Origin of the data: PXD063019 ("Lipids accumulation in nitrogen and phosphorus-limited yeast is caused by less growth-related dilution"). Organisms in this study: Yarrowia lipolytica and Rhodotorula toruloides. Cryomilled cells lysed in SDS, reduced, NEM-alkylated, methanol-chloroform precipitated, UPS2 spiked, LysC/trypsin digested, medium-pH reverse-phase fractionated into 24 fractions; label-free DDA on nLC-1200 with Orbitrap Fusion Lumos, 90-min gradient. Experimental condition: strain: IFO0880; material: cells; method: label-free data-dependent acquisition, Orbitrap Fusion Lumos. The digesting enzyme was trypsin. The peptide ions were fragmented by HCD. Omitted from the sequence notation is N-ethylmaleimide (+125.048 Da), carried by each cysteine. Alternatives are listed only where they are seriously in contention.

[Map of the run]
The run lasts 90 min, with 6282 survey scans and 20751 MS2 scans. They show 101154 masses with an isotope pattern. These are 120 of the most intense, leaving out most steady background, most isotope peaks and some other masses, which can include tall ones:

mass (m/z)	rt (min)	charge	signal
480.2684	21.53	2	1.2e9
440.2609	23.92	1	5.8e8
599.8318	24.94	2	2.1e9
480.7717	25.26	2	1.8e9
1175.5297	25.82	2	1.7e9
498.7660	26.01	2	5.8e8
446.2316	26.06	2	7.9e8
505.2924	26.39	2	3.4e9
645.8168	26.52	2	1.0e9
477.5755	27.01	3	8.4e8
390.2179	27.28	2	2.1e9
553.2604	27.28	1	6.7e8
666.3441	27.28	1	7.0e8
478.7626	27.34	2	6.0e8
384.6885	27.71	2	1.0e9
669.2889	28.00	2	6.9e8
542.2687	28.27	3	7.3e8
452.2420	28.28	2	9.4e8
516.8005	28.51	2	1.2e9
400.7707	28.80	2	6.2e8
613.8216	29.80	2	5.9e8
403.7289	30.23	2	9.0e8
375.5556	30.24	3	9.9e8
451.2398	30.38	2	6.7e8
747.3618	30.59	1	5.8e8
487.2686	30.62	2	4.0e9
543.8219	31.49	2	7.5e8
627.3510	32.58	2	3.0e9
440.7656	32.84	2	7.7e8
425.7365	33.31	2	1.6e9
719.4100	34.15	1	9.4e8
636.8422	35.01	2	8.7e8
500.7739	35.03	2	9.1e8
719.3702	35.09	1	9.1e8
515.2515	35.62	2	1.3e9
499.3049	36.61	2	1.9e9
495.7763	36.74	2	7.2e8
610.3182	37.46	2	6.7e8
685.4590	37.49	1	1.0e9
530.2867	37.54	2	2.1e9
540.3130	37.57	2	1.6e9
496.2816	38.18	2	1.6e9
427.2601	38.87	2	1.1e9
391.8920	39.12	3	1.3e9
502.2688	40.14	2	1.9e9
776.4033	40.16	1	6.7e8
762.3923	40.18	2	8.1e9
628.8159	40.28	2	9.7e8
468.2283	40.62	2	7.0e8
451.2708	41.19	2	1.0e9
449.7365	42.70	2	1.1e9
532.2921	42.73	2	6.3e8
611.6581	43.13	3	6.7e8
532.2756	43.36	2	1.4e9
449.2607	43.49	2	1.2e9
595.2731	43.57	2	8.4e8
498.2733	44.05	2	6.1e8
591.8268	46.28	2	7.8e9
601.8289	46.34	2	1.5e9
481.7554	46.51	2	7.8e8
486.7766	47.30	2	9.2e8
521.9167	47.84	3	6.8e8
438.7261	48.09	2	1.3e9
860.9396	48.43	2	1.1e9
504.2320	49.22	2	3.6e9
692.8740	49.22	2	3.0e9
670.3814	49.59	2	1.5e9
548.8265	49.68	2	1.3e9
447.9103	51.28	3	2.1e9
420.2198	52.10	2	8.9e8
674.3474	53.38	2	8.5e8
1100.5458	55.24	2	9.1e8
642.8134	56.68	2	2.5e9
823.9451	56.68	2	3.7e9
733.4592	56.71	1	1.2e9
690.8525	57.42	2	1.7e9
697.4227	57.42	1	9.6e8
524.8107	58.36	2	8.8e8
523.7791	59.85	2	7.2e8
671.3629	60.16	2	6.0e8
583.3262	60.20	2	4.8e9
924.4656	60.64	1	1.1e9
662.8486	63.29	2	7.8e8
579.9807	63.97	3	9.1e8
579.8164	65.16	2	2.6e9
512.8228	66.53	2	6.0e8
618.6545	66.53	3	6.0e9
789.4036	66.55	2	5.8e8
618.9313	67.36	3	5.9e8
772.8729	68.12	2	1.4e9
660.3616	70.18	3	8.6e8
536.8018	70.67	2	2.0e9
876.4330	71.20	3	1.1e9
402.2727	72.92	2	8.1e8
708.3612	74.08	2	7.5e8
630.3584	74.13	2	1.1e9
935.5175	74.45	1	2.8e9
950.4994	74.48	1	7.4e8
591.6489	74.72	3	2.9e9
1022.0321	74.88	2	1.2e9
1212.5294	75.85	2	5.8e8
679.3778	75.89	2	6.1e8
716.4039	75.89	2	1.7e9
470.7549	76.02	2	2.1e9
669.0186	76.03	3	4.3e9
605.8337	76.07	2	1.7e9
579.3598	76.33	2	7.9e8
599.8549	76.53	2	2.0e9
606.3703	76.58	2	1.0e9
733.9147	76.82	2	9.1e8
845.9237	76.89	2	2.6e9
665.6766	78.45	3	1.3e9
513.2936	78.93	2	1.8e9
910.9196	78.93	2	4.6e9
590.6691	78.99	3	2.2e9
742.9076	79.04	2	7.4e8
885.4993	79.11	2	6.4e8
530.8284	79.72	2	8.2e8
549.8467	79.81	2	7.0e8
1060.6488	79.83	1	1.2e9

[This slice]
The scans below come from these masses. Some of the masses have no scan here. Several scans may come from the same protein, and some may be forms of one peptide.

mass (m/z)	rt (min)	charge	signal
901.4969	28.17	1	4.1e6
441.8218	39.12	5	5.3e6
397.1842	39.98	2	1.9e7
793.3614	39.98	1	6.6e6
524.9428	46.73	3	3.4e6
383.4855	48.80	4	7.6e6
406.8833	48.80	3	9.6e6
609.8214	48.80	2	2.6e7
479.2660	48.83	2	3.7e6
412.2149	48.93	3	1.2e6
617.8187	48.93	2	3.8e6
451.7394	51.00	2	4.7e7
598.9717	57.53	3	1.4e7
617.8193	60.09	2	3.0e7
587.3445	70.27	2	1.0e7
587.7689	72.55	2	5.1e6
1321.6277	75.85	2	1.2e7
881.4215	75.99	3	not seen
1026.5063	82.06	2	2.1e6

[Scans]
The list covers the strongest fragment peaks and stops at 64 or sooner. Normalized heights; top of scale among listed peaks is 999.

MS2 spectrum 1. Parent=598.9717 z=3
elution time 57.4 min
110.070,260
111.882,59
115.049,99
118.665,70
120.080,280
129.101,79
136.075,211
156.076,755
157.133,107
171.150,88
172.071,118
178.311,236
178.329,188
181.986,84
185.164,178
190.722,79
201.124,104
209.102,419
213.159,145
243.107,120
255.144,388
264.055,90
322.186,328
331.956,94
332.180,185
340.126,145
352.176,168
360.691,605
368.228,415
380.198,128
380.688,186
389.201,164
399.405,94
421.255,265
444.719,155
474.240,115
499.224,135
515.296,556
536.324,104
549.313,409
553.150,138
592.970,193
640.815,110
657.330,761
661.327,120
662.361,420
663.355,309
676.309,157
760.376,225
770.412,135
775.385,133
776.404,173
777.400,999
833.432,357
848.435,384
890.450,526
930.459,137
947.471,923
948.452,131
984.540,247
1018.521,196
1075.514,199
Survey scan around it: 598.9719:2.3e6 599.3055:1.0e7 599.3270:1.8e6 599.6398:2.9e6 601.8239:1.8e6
Annotated peaks: 156.076 (y1 +H); 255.144 (y2 +V); 368.228 (y3 +L); 515.296 (y4 +F); 662.361 (y5 +F); 776.404 (y6 +N); 833.432 (y7 +G); 890.450 (y8 +G); 947.471 (y9 +G); 474.240 (y9(2+)); 209.102 (b2 +AH); 322.186 (b3 +I); 421.255 (b4 +V); 549.313 (b5 +Q); 663.355 (b6 +N); 332.180 (b6(2+)); 360.691 (b7(2+) +G); 777.400 (b8 +G); 389.201 (b8(2+)); 848.435 (b9 +A); 640.815 (b14(2+)); 352.176 (b7-17(2+)); 760.376 (b8-17); 380.198 (b8-18(2+)); 380.688 (b8-17(2+)); 444.719 (b10-17(2+)); 592.970 (p-18(3+)); 115.049 (int GG); 172.071 (int NG); 185.164 (int IV-28); 213.159 (int IV); 243.107 (int QN); 110.070 (immonium H); 120.080 (immonium F)
Match: AHIVQNGGAGGGNFFLVH (near certain, 99%)
From: Sulfate adenylyltransferase (MET3, A0A061AY81)

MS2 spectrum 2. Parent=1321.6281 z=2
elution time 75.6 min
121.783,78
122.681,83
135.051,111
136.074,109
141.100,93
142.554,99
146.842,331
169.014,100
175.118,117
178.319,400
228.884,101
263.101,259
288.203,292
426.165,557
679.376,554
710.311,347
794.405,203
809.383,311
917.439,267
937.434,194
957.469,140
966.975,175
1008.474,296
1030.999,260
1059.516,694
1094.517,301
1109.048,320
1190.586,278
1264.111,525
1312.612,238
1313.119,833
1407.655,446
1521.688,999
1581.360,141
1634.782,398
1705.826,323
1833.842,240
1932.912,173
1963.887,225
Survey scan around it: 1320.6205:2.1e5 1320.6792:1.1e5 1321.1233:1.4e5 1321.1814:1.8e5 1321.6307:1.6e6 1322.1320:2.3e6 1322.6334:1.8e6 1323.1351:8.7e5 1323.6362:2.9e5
Annotated peaks: 175.118 (y1 +R); 288.203 (y2 +L); 679.376 (y5 +YVE); 794.405 (y6 +D); 957.469 (y7 +Y); 1094.517 (y8 +H); 1407.655 (y11 +SPE); 1521.688 (y12 +N); 1634.782 (y13 +I); 1705.826 (y14 +A); 1833.842 (y15 +Q); 917.439 (y15(2+)); 1932.912 (y16 +V); 966.975 (y16(2+)); 1030.999 (y18(2+) +GA); 1059.516 (y19(2+) +G); 1109.048 (y20(2+) +V); 1190.586 (y21(2+) +Y); 1264.111 (y22(2+) +F); 263.101 (b2 +DF); 426.165 (b3 +Y); 710.311 (b7); 809.383 (b8 +V); 937.434 (b9 +Q); 1008.474 (b10 +A); 1963.887 (b18); 1312.612 (p-18(2+)); 1313.119 (p-17(2+)); 136.074 (immonium Y)
Match: DFYVGGAVQAINSPEHYDYVELR (near certain, 99%)
From: Sulfate adenylyltransferase (MET3, A0A061AY81)

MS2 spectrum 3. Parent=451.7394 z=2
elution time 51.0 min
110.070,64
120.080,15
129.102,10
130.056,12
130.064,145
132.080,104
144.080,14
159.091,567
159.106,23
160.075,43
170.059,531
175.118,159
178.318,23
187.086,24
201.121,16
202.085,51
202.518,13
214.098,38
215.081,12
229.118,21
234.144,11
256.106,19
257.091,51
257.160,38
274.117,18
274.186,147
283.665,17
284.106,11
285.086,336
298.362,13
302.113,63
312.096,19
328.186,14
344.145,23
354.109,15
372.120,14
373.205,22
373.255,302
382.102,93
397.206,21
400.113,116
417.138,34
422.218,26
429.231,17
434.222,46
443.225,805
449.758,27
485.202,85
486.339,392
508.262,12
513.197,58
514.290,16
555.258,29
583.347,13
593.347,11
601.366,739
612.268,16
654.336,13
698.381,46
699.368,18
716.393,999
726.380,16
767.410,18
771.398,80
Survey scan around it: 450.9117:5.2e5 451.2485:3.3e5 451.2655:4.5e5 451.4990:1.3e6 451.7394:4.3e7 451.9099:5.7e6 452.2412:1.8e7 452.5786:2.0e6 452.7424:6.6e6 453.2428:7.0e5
Annotated peaks: 175.118 (y1 +R); 274.186 (y2 +V); 373.255 (y3 +V); 486.339 (y4 +L); 601.366 (y5 +D); 716.393 (y6 +D); 302.113 (b2 +WD); 417.138 (b3 +D); 257.160 (y2-17); 698.381 (y6-18); 699.368 (y6-17); 284.106 (b2-18); 274.117 (a2); 443.225 (p-17(2+)); 201.121 (int DL-28); 229.118 (int DL); 328.186 (int DLV); 344.145 (int DDL); 159.091 (immonium W)
Match: WDDLVVR (near certain, 99%)
From: BY PROTMAP: gi|472585965|gb|EMS23507.1| U3 small nucleolar RNA-associated protein 5 [Rhodosporidium toruloides NP11] gi|647395637|emb|CDR37218.1| RHTO0S02e12156g1_1 [Rhodosporidium toruloides] (FGENESH: predicted gene_5.162, A0A0K3CHR6)

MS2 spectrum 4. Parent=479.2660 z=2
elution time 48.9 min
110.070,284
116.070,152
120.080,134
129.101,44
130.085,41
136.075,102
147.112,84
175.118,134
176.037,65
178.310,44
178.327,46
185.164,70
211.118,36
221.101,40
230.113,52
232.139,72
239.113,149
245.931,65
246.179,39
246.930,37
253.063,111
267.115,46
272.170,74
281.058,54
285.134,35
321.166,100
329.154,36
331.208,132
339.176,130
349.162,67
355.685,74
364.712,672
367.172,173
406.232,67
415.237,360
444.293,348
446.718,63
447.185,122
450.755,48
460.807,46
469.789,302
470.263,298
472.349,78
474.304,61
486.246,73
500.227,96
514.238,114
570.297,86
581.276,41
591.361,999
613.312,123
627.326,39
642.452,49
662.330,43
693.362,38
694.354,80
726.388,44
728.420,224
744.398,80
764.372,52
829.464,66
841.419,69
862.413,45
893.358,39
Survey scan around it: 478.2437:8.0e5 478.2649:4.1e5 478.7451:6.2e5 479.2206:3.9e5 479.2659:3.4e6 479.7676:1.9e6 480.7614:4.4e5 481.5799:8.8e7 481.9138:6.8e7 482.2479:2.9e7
Annotated peaks: 175.118 (y1 +R); 232.139 (y2 +G); 331.208 (y3 +V); 444.293 (y4 +I); 591.361 (y5 +F); 728.420 (y6 +H); 364.712 (y6(2+)); 829.464 (y7 +T); 415.237 (y7(2+)); 450.755 (y8(2+) +A); 230.113 (b3 +GAT); 367.172 (b4 +H); 514.238 (b5 +F); 627.326 (b6 +I); 726.388 (b7 +V); 406.232 (y7-18(2+)); 349.162 (b4-18); 339.176 (a4); 486.246 (a5); 470.263 (p-18(2+)); 211.118 (int TH-28); 221.101 (int TH-18); 239.113 (int TH); 285.134 (int HF); 110.070 (immonium H); 120.080 (immonium F)
Match: GATHFIVGR (near certain, 99%)
From: Sulfate adenylyltransferase (MET3, A0A061AY81)

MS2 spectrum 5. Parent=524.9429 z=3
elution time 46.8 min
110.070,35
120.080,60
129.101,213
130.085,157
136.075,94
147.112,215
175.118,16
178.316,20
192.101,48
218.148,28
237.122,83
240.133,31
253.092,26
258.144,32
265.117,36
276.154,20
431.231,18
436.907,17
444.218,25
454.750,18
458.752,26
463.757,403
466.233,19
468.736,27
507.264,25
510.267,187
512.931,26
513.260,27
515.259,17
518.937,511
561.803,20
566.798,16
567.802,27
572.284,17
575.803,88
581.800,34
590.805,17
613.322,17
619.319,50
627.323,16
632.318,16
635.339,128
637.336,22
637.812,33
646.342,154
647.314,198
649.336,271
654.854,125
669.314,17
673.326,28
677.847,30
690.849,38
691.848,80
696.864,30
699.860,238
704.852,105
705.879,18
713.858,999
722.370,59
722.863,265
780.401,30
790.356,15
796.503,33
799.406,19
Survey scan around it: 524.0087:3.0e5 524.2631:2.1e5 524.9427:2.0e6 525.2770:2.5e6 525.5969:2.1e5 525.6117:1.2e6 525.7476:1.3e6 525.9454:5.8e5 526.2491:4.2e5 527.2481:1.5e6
Annotated peaks: 147.112 (y1 +K); 276.154 (y2 +E); 463.757 (y7(2+)); 654.854 (y10(2+) +PRE); 436.907 (y10(3+)); 265.117 (b2 +YT); 647.314 (b5 +PRE); 458.752 (b7(2+) +LR); 575.803 (b9(2+) +AY); 649.336 (b10(2+) +F); 713.858 (b11(2+) +E); 129.101 (y1-18); 130.085 (y1-17); 258.144 (y2-18); 454.750 (y7-18(2+)); 646.342 (y10-17(2+)); 696.864 (y11-17(2+)); 566.798 (b9-18(2+)); 704.852 (b11-18(2+)); 237.122 (a2); 619.319 (a5); 518.937 (p-18(3+)); 120.080 (immonium F); 136.075 (immonium Y)
Match: YTPRELRAYFEK (near certain, 99%)
From: Sulfate adenylyltransferase (MET3, A0A061AY81)

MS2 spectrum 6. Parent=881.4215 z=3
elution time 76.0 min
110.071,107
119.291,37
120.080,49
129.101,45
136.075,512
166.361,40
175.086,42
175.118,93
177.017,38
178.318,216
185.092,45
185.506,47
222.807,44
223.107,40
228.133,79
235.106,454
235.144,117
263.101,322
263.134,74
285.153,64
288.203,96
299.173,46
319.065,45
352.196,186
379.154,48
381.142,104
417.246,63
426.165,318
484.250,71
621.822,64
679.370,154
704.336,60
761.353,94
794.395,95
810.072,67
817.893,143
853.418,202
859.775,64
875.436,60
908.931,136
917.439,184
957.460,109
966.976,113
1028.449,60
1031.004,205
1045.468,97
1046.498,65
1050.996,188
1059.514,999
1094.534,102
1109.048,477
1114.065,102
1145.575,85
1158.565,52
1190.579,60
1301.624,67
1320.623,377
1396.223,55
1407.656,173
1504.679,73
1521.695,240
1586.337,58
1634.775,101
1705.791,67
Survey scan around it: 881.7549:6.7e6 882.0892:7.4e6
The same neutral mass as scan 2, at another charge and at about the same time. Shared peaks include scan 2's y12, y13, y15(2+), y16(2+), y18(2+), y19(2+), y20(2+) and y21(2+).
Annotated peaks: 175.118 (y1 +R); 288.203 (y2 +L); 417.246 (y3 +E); 679.370 (y5 +YV); 794.395 (y6 +D); 957.460 (y7 +Y); 1094.534 (y8 +H); 1320.623 (y10 +PE); 1407.656 (y11 +S); 704.336 (y11(2+)); 1521.695 (y12 +N); 761.353 (y12(2+)); 1634.775 (y13 +I); 817.893 (y13(2+)); 853.418 (y14(2+) +A); 917.439 (y15(2+) +Q); 966.976 (y16(2+) +V); 1031.004 (y18(2+) +GA); 1059.514 (y19(2+) +G); 1109.048 (y20(2+) +V); 1190.579 (y21(2+) +Y); 263.101 (b2 +DF); 426.165 (b3 +Y); 1504.679 (y12-17); 908.931 (y15-17(2+)); 1050.996 (y19-17(2+)); 235.106 (a2); 185.092 (int SP); 228.133 (int VQ); 285.153 (int VGGA); 299.173 (int AVQ); 110.071 (immonium H); 120.080 (immonium F); 136.075 (immonium Y)
Match: DFYVGGAVQAINSPEHYDYVELR (near certain, 99%)
From: Sulfate adenylyltransferase (MET3, A0A061AY81)

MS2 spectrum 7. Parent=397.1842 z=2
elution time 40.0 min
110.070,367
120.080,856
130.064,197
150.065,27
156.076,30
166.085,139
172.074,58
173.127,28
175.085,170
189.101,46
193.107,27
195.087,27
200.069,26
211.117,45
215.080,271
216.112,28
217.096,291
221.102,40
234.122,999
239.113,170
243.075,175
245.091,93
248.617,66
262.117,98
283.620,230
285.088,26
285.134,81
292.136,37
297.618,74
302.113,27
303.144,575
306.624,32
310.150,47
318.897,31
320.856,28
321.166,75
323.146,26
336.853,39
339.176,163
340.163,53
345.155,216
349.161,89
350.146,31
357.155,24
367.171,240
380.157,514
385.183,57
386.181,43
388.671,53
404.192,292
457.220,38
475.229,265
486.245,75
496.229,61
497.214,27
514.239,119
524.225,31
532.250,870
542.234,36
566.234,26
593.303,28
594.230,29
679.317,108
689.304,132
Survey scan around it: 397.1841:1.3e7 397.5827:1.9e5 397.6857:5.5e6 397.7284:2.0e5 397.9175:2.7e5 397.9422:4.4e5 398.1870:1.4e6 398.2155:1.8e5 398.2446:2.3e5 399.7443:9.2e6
Annotated peaks: 166.085 (y1 +F); 303.144 (y2 +H); 404.192 (y3 +T); 475.229 (y4 +A); 532.250 (y5 +G); 679.317 (y6 +F); 340.163 (y6(2+)); 262.117 (b2 +NF); 285.134 (y2-18); 386.181 (y3-18); 457.220 (y4-18); 514.239 (y5-18); 245.091 (b2-17); 302.113 (b3-17); 234.122 (a2); 388.671 (p-17(2+)); 211.117 (int TH-28); 221.102 (int TH-18); 239.113 (int TH); 310.150 (int ATH); 367.171 (int GATH); 110.070 (immonium H); 120.080 (immonium F)
Match: NFGATHF (near certain, 99%)
From: Sulfate adenylyltransferase (MET3, A0A061AY81)

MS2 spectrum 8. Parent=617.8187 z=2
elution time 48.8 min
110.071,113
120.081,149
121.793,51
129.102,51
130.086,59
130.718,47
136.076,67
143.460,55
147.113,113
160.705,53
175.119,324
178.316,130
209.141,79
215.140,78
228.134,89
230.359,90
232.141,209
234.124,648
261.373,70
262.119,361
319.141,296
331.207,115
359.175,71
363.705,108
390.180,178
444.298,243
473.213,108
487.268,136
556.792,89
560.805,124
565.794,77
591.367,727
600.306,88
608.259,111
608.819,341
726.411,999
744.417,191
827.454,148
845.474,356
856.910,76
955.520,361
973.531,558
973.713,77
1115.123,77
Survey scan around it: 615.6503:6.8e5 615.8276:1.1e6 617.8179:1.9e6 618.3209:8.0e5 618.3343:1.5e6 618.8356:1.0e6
Compared with scan 4, the neutral mass is about 277.11 Da heavier. The peaks in common include scan 4's y1, y2, y3, y4 and y5.
Annotated peaks: 175.119 (y1 +R); 232.141 (y2 +G); 331.207 (y3 +V); 444.298 (y4 +I); 591.367 (y5 +F); 744.417 (y6 +H[Oxidation]); 845.474 (y7 +T); 973.531 (y9 +GA); 487.268 (y9(2+)); 560.805 (y10(2+) +F); 262.119 (b2 +NF); 319.141 (b3 +G); 390.180 (b4 +A); 827.454 (y7-18); 955.520 (y9-18); 473.213 (b5-18); 234.124 (a2); 608.819 (p-18(2+)); 110.071 (immonium H); 120.081 (immonium F)
Match: NFGATH[Oxidation]FIVGR (very likely, 90%)
From: Sulfate adenylyltransferase (MET3, A0A061AY81)

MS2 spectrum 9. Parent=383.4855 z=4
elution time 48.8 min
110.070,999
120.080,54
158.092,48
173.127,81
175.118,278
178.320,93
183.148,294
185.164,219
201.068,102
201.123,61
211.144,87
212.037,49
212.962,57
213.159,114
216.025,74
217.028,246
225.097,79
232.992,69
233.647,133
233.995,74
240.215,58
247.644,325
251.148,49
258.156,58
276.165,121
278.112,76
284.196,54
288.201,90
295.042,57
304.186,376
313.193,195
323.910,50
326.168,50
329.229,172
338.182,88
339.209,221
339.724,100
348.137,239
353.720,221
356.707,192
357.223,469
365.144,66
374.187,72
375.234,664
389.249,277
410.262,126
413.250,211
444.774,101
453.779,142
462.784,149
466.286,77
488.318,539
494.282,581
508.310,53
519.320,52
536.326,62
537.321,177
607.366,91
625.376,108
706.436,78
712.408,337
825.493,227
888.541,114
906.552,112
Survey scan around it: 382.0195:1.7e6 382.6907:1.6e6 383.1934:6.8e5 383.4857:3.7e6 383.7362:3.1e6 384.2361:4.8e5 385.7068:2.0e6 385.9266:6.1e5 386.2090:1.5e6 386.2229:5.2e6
Annotated peaks: 175.118 (y1 +R); 288.201 (y2 +L); 375.234 (y3 +S); 488.318 (y4 +L); 625.376 (y5 +H); 313.193 (y5(2+)); 712.408 (y6 +S); 356.707 (y6(2+)); 825.493 (y7 +L); 413.250 (y7(2+)); 462.784 (y8(2+) +V); 519.320 (y9(2+) +L); 258.156 (b2 +RT); 357.223 (b3 +V); 494.282 (b4 +H); 247.644 (b4(2+)); 607.366 (b5 +L); 304.186 (b5(2+)); 706.436 (b6 +V); 353.720 (b6(2+)); 410.262 (b7(2+) +L); 906.552 (b8 +S); 453.779 (b8(2+)); 158.092 (y1-17); 339.209 (b3-18); 888.541 (b8-18); 444.774 (b8-18(2+)); 329.229 (a3); 466.286 (a4); 173.127 (int TV-28); 185.164 (int LV-28); 201.123 (int TV); 213.159 (int LV); 225.097 (int SH); 251.148 (int HL); 338.182 (int TVH); 110.070 (immonium H)
Match: RTVHLVLSHLSLR (near certain, 99%)
From: BY PROTMAP: gi|472585965|gb|EMS23507.1| U3 small nucleolar RNA-associated protein 5 [Rhodosporidium toruloides NP11] gi|647395637|emb|CDR37218.1| RHTO0S02e12156g1_1 [Rhodosporidium toruloides] (FGENESH: predicted gene_5.162, A0A0K3CHR6)

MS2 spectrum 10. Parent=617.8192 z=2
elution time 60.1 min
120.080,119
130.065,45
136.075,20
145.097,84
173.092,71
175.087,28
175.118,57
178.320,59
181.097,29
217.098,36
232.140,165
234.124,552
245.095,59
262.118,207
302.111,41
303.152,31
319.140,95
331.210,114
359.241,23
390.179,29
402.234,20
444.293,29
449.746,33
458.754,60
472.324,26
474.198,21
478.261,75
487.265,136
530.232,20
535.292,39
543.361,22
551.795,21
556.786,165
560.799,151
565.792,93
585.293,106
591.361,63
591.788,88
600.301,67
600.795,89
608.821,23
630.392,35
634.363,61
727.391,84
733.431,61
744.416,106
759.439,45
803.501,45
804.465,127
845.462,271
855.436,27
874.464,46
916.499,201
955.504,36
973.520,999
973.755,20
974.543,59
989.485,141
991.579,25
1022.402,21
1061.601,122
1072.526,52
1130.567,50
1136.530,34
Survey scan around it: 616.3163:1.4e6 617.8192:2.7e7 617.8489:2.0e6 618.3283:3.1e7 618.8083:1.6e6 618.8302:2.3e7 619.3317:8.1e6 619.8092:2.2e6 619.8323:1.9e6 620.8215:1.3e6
Same precursor as scan 8, but 11 min later. Recurring here: that scan's y3, y4, y5, y6, y7, y9, y9(2+) and y10(2+).
Annotated peaks: 175.118 (y1 +R); 232.140 (y2 +G); 331.210 (y3 +V); 444.293 (y4 +I); 591.361 (y5 +F); 744.416 (y6 +H[Oxidation]); 845.462 (y7 +T); 916.499 (y8 +A); 458.754 (y8(2+)); 973.520 (y9 +G); 487.265 (y9(2+)); 560.799 (y10(2+) +F); 262.118 (b2 +NF); 319.140 (b3 +G); 390.179 (b4 +A); 727.391 (y6-17); 449.746 (y8-18(2+)); 955.504 (y9-18); 478.261 (y9-18(2+)); 551.795 (y10-18(2+)); 245.095 (b2-17); 302.111 (b3-17); 474.198 (b5-17); 234.124 (a2); 608.821 (p-18(2+)); 145.097 (int AT-28); 173.092 (int AT); 120.080 (immonium F)
Match: NFGATH[Oxidation]FIVGR (very likely, 90%)
From: Sulfate adenylyltransferase (MET3, A0A061AY81)

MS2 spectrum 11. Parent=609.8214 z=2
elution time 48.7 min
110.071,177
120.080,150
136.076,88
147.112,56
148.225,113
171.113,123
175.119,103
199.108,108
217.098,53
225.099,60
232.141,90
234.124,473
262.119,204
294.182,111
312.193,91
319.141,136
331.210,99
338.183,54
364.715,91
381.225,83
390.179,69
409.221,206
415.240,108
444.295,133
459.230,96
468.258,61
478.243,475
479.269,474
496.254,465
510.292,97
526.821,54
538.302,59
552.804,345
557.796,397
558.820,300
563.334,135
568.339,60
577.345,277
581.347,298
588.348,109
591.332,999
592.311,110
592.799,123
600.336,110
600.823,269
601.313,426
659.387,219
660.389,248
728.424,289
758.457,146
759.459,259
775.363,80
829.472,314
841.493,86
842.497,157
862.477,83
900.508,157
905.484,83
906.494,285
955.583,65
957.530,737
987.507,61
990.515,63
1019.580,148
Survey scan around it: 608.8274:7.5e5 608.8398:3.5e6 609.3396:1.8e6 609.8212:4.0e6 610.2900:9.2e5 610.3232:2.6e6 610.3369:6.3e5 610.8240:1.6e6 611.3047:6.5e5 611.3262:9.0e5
Compared with scan 8, the neutral mass is about 15.99 Da lighter. Shared peaks include that scan's b2, b3, b4, y1, y2, y3 and y4. Moved by the same mass, divided by the ion's charge: that scan's y6 to 728.424, y7 to 829.472, y9 to 957.530, y9(2+) to 479.269, y10(2+) to 552.804.
Annotated peaks: 175.119 (y1 +R); 232.141 (y2 +G); 331.210 (y3 +V); 444.295 (y4 +I); 728.424 (y6 +HF); 364.715 (y6(2+)); 829.472 (y7 +T); 415.240 (y7(2+)); 900.508 (y8 +A); 957.530 (y9 +G); 479.269 (y9(2+)); 552.804 (y10(2+) +F); 262.119 (b2 +NF); 319.141 (b3 +G); 390.179 (b4 +A); 775.363 (b7 +THF); 987.507 (b9 +IV); 234.124 (a2); 600.823 (p-18(2+)); 601.313 (p-17(2+)); 110.071 (immonium H); 120.080 (immonium F)
Match: NFGATHFIVGR (near certain, 99%)
From: Sulfate adenylyltransferase (MET3, A0A061AY81)

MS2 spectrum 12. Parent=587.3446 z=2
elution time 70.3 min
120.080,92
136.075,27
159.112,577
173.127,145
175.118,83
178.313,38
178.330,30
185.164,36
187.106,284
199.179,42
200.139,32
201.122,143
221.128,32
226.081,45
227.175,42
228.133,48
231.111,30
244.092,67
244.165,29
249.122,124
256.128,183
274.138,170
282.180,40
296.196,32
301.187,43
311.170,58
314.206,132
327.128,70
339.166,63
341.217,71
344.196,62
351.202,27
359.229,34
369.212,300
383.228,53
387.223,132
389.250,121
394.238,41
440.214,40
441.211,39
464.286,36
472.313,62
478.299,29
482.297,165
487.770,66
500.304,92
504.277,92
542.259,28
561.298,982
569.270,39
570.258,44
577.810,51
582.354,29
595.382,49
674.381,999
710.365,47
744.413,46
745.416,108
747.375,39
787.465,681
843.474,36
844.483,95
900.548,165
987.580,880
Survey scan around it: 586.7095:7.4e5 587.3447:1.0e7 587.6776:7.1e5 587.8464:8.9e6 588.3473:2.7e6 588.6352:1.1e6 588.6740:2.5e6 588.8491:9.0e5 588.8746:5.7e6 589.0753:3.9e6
Annotated peaks: 175.118 (y1 +R); 389.250 (y3 +TI); 504.277 (y4 +D); 561.298 (y5 +G); 674.381 (y6 +L); 787.465 (y7 +L); 394.238 (y7(2+)); 900.548 (y8 +L); 987.580 (y9 +S); 187.106 (b2 +SV); 274.138 (b3 +S); 387.223 (b4 +L); 500.304 (b5 +L); 256.128 (b3-18); 369.212 (b4-18); 482.297 (b5-18); 595.382 (b6-18); 159.112 (a2); 359.229 (a4); 472.313 (a5); 173.127 (int SL-28); 199.179 (int LL-28); 201.122 (int SL); 227.175 (int LL); 296.196 (int SLL-18); 314.206 (int SLL)
Match: SVSLLLGDTIR (near certain, 99%)
From: Sulfate adenylyltransferase (MET3, A0A061AY81)

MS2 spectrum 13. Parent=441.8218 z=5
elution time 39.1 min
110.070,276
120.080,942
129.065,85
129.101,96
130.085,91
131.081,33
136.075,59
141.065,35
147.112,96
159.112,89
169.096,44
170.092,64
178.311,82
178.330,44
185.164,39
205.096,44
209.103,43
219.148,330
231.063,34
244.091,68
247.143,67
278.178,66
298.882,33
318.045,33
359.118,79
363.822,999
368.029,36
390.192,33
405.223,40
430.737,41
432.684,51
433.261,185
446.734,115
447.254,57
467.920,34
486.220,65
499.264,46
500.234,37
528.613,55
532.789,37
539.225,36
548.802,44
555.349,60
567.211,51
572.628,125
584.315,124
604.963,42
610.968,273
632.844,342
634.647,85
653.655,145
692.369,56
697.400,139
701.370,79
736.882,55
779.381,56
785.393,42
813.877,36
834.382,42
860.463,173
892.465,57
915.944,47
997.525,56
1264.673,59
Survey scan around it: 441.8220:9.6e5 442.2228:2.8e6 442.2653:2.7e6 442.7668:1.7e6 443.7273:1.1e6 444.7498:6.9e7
Annotated peaks: 147.112 (y1 +K); 447.254 (y4 +NSV); 584.315 (y5 +H); 697.400 (y6 +L); 860.463 (y7 +Y); 430.737 (y7(2+)); 997.525 (y8 +H); 499.264 (y8(2+)); 548.802 (y9(2+) +V); 1264.673 (y11 +PA); 632.844 (y11(2+)); 701.370 (y12(2+) +H); 467.920 (y12(3+)); 736.882 (y13(2+) +A); 572.628 (y15(3+) +DQ); 915.944 (y16(2+) +D); 610.968 (y16(3+)); 634.647 (y17(3+) +A); 653.655 (y18(3+) +G); 247.143 (b2 +VF); 129.101 (y1-18); 130.085 (y1-17); 692.369 (y12-18(2+)); 219.148 (a2); 129.065 (int GA); 169.096 (int PA); 205.096 (int FG); 209.103 (int AH); 231.063 (int DD); 244.091 (int DQ); 359.118 (int DDQ); 405.223 (int HPAV); 110.070 (immonium H); 120.080 (immonium F); 136.075 (immonium Y)
Match: VFGADDQAHPAVHYLHNSVK (near certain, 99%)
From: Sulfate adenylyltransferase (MET3, A0A061AY81)

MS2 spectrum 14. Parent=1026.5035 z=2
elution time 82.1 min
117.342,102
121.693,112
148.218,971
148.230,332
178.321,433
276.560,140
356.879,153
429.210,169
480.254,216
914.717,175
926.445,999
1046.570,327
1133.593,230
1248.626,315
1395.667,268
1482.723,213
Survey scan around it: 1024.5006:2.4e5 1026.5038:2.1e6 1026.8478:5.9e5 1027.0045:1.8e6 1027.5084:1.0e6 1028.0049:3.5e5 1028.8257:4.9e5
Annotated peaks: 480.254 (y4); 1046.570 (y10); 1133.593 (y11 +S); 1248.626 (y12 +D); 1395.667 (y13 +F); 1482.723 (y14 +S); 926.445 (y18(2+))
Match: LSPSNASFDSPAALVDGFTR (very likely, 90%)
From: FGENESH: predicted gene_13.275 protein (FGENESH: predicted gene_13.275, A0A0K3CLP8)

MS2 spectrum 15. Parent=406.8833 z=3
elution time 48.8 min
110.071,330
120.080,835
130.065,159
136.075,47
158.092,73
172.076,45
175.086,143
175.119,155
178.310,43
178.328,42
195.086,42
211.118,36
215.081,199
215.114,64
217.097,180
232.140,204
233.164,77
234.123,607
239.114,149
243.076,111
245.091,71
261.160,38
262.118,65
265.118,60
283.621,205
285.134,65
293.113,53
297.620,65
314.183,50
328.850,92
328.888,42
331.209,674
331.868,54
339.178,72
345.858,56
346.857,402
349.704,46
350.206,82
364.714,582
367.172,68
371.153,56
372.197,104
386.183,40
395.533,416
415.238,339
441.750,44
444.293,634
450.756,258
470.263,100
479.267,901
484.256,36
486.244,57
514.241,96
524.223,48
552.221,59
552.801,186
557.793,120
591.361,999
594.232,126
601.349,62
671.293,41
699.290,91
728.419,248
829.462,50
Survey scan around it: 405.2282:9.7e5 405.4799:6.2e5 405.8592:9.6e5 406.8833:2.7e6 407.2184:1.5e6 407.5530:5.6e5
Same neutral mass as scan 11, in a different charge state and at about the same time. The peaks in common include that scan's y3, y4, y6, y6(2+), y7, y7(2+), y9(2+) and y10(2+).
Annotated peaks: 175.119 (y1 +R); 232.140 (y2 +G); 331.209 (y3 +V); 444.293 (y4 +I); 591.361 (y5 +F); 728.419 (y6 +H); 364.714 (y6(2+)); 829.462 (y7 +T); 415.238 (y7(2+)); 450.756 (y8(2+) +A); 479.267 (y9(2+) +G); 552.801 (y10(2+) +F); 262.118 (b2 +NF); 158.092 (y1-17); 215.114 (y2-17); 314.183 (y3-17); 441.750 (y8-18(2+)); 470.263 (y9-18(2+)); 245.091 (b2-17); 234.123 (a2); 211.118 (int TH-28); 233.164 (int FI-28); 239.114 (int TH); 261.160 (int FI); 285.134 (int HF); 367.172 (int GATH); 386.183 (int THF); 110.071 (immonium H); 120.080 (immonium F)
Match: NFGATHFIVGR (near certain, 99%)
From: Sulfate adenylyltransferase (MET3, A0A061AY81)

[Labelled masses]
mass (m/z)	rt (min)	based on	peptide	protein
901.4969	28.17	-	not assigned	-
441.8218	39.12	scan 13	VFGADDQAHPAVHYLHNSVK	MET3
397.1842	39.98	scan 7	NFGATHF	MET3
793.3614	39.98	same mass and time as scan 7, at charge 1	NFGATHF	MET3
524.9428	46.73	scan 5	YTPRELRAYFEK	MET3
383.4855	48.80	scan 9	RTVHLVLSHLSLR	BY PROTMAP: gi|472585965|gb|EMS23507.1| U3 small nucleolar RNA-associated protein 5 [Rhodosporidium toruloides NP11] gi|647395637|emb|CDR37218.1| RHTO0S02e12156g1_1 [Rhodosporidium toruloides] (A0A0K3CHR6)
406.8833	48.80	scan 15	NFGATHFIVGR	MET3
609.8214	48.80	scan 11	NFGATHFIVGR	MET3
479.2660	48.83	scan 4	GATHFIVGR	MET3
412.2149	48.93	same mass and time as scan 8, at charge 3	NFGATH[Oxidation]FIVGR	MET3
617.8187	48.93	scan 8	NFGATH[Oxidation]FIVGR	MET3
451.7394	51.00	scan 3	WDDLVVR	BY PROTMAP: gi|472585965|gb|EMS23507.1| U3 small nucleolar RNA-associated protein 5 [Rhodosporidium toruloides NP11] gi|647395637|emb|CDR37218.1| RHTO0S02e12156g1_1 [Rhodosporidium toruloides] (A0A0K3CHR6)
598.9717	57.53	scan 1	AHIVQNGGAGGGNFFLVH	MET3
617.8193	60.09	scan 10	NFGATH[Oxidation]FIVGR	MET3
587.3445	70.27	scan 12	SVSLLLGDTIR	MET3
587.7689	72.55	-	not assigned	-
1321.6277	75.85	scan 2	DFYVGGAVQAINSPEHYDYVELR	MET3
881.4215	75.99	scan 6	DFYVGGAVQAINSPEHYDYVELR	MET3
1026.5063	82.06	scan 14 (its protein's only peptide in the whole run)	LSPSNASFDSPAALVDGFTR	FGENESH: predicted gene_13.275 protein (A0A0K3CLP8) (rests on one peptide)

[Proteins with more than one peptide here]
- Scans 1, 2, 4, 5, 6, 7, 8, 10, 11, 12, 13 and 15: 8 peptides of Sulfate adenylyltransferase (MET3, A0A061AY81). These scans cover residues 134-188, 283-293, 428-438 and 490-507 of its 579 residues.
- Scans 3 and 9: 2 peptides of BY PROTMAP: gi|472585965|gb|EMS23507.1| U3 small nucleolar RNA-associated protein 5 [Rhodosporidium toruloides NP11] gi|647395637|emb|CDR37218.1| RHTO0S02e12156g1_1 [Rhodosporidium toruloides] (FGENESH: predicted gene_5.162, A0A0K3CHR6). These scans cover residues 214-220 and 230-242 of its 871 residues.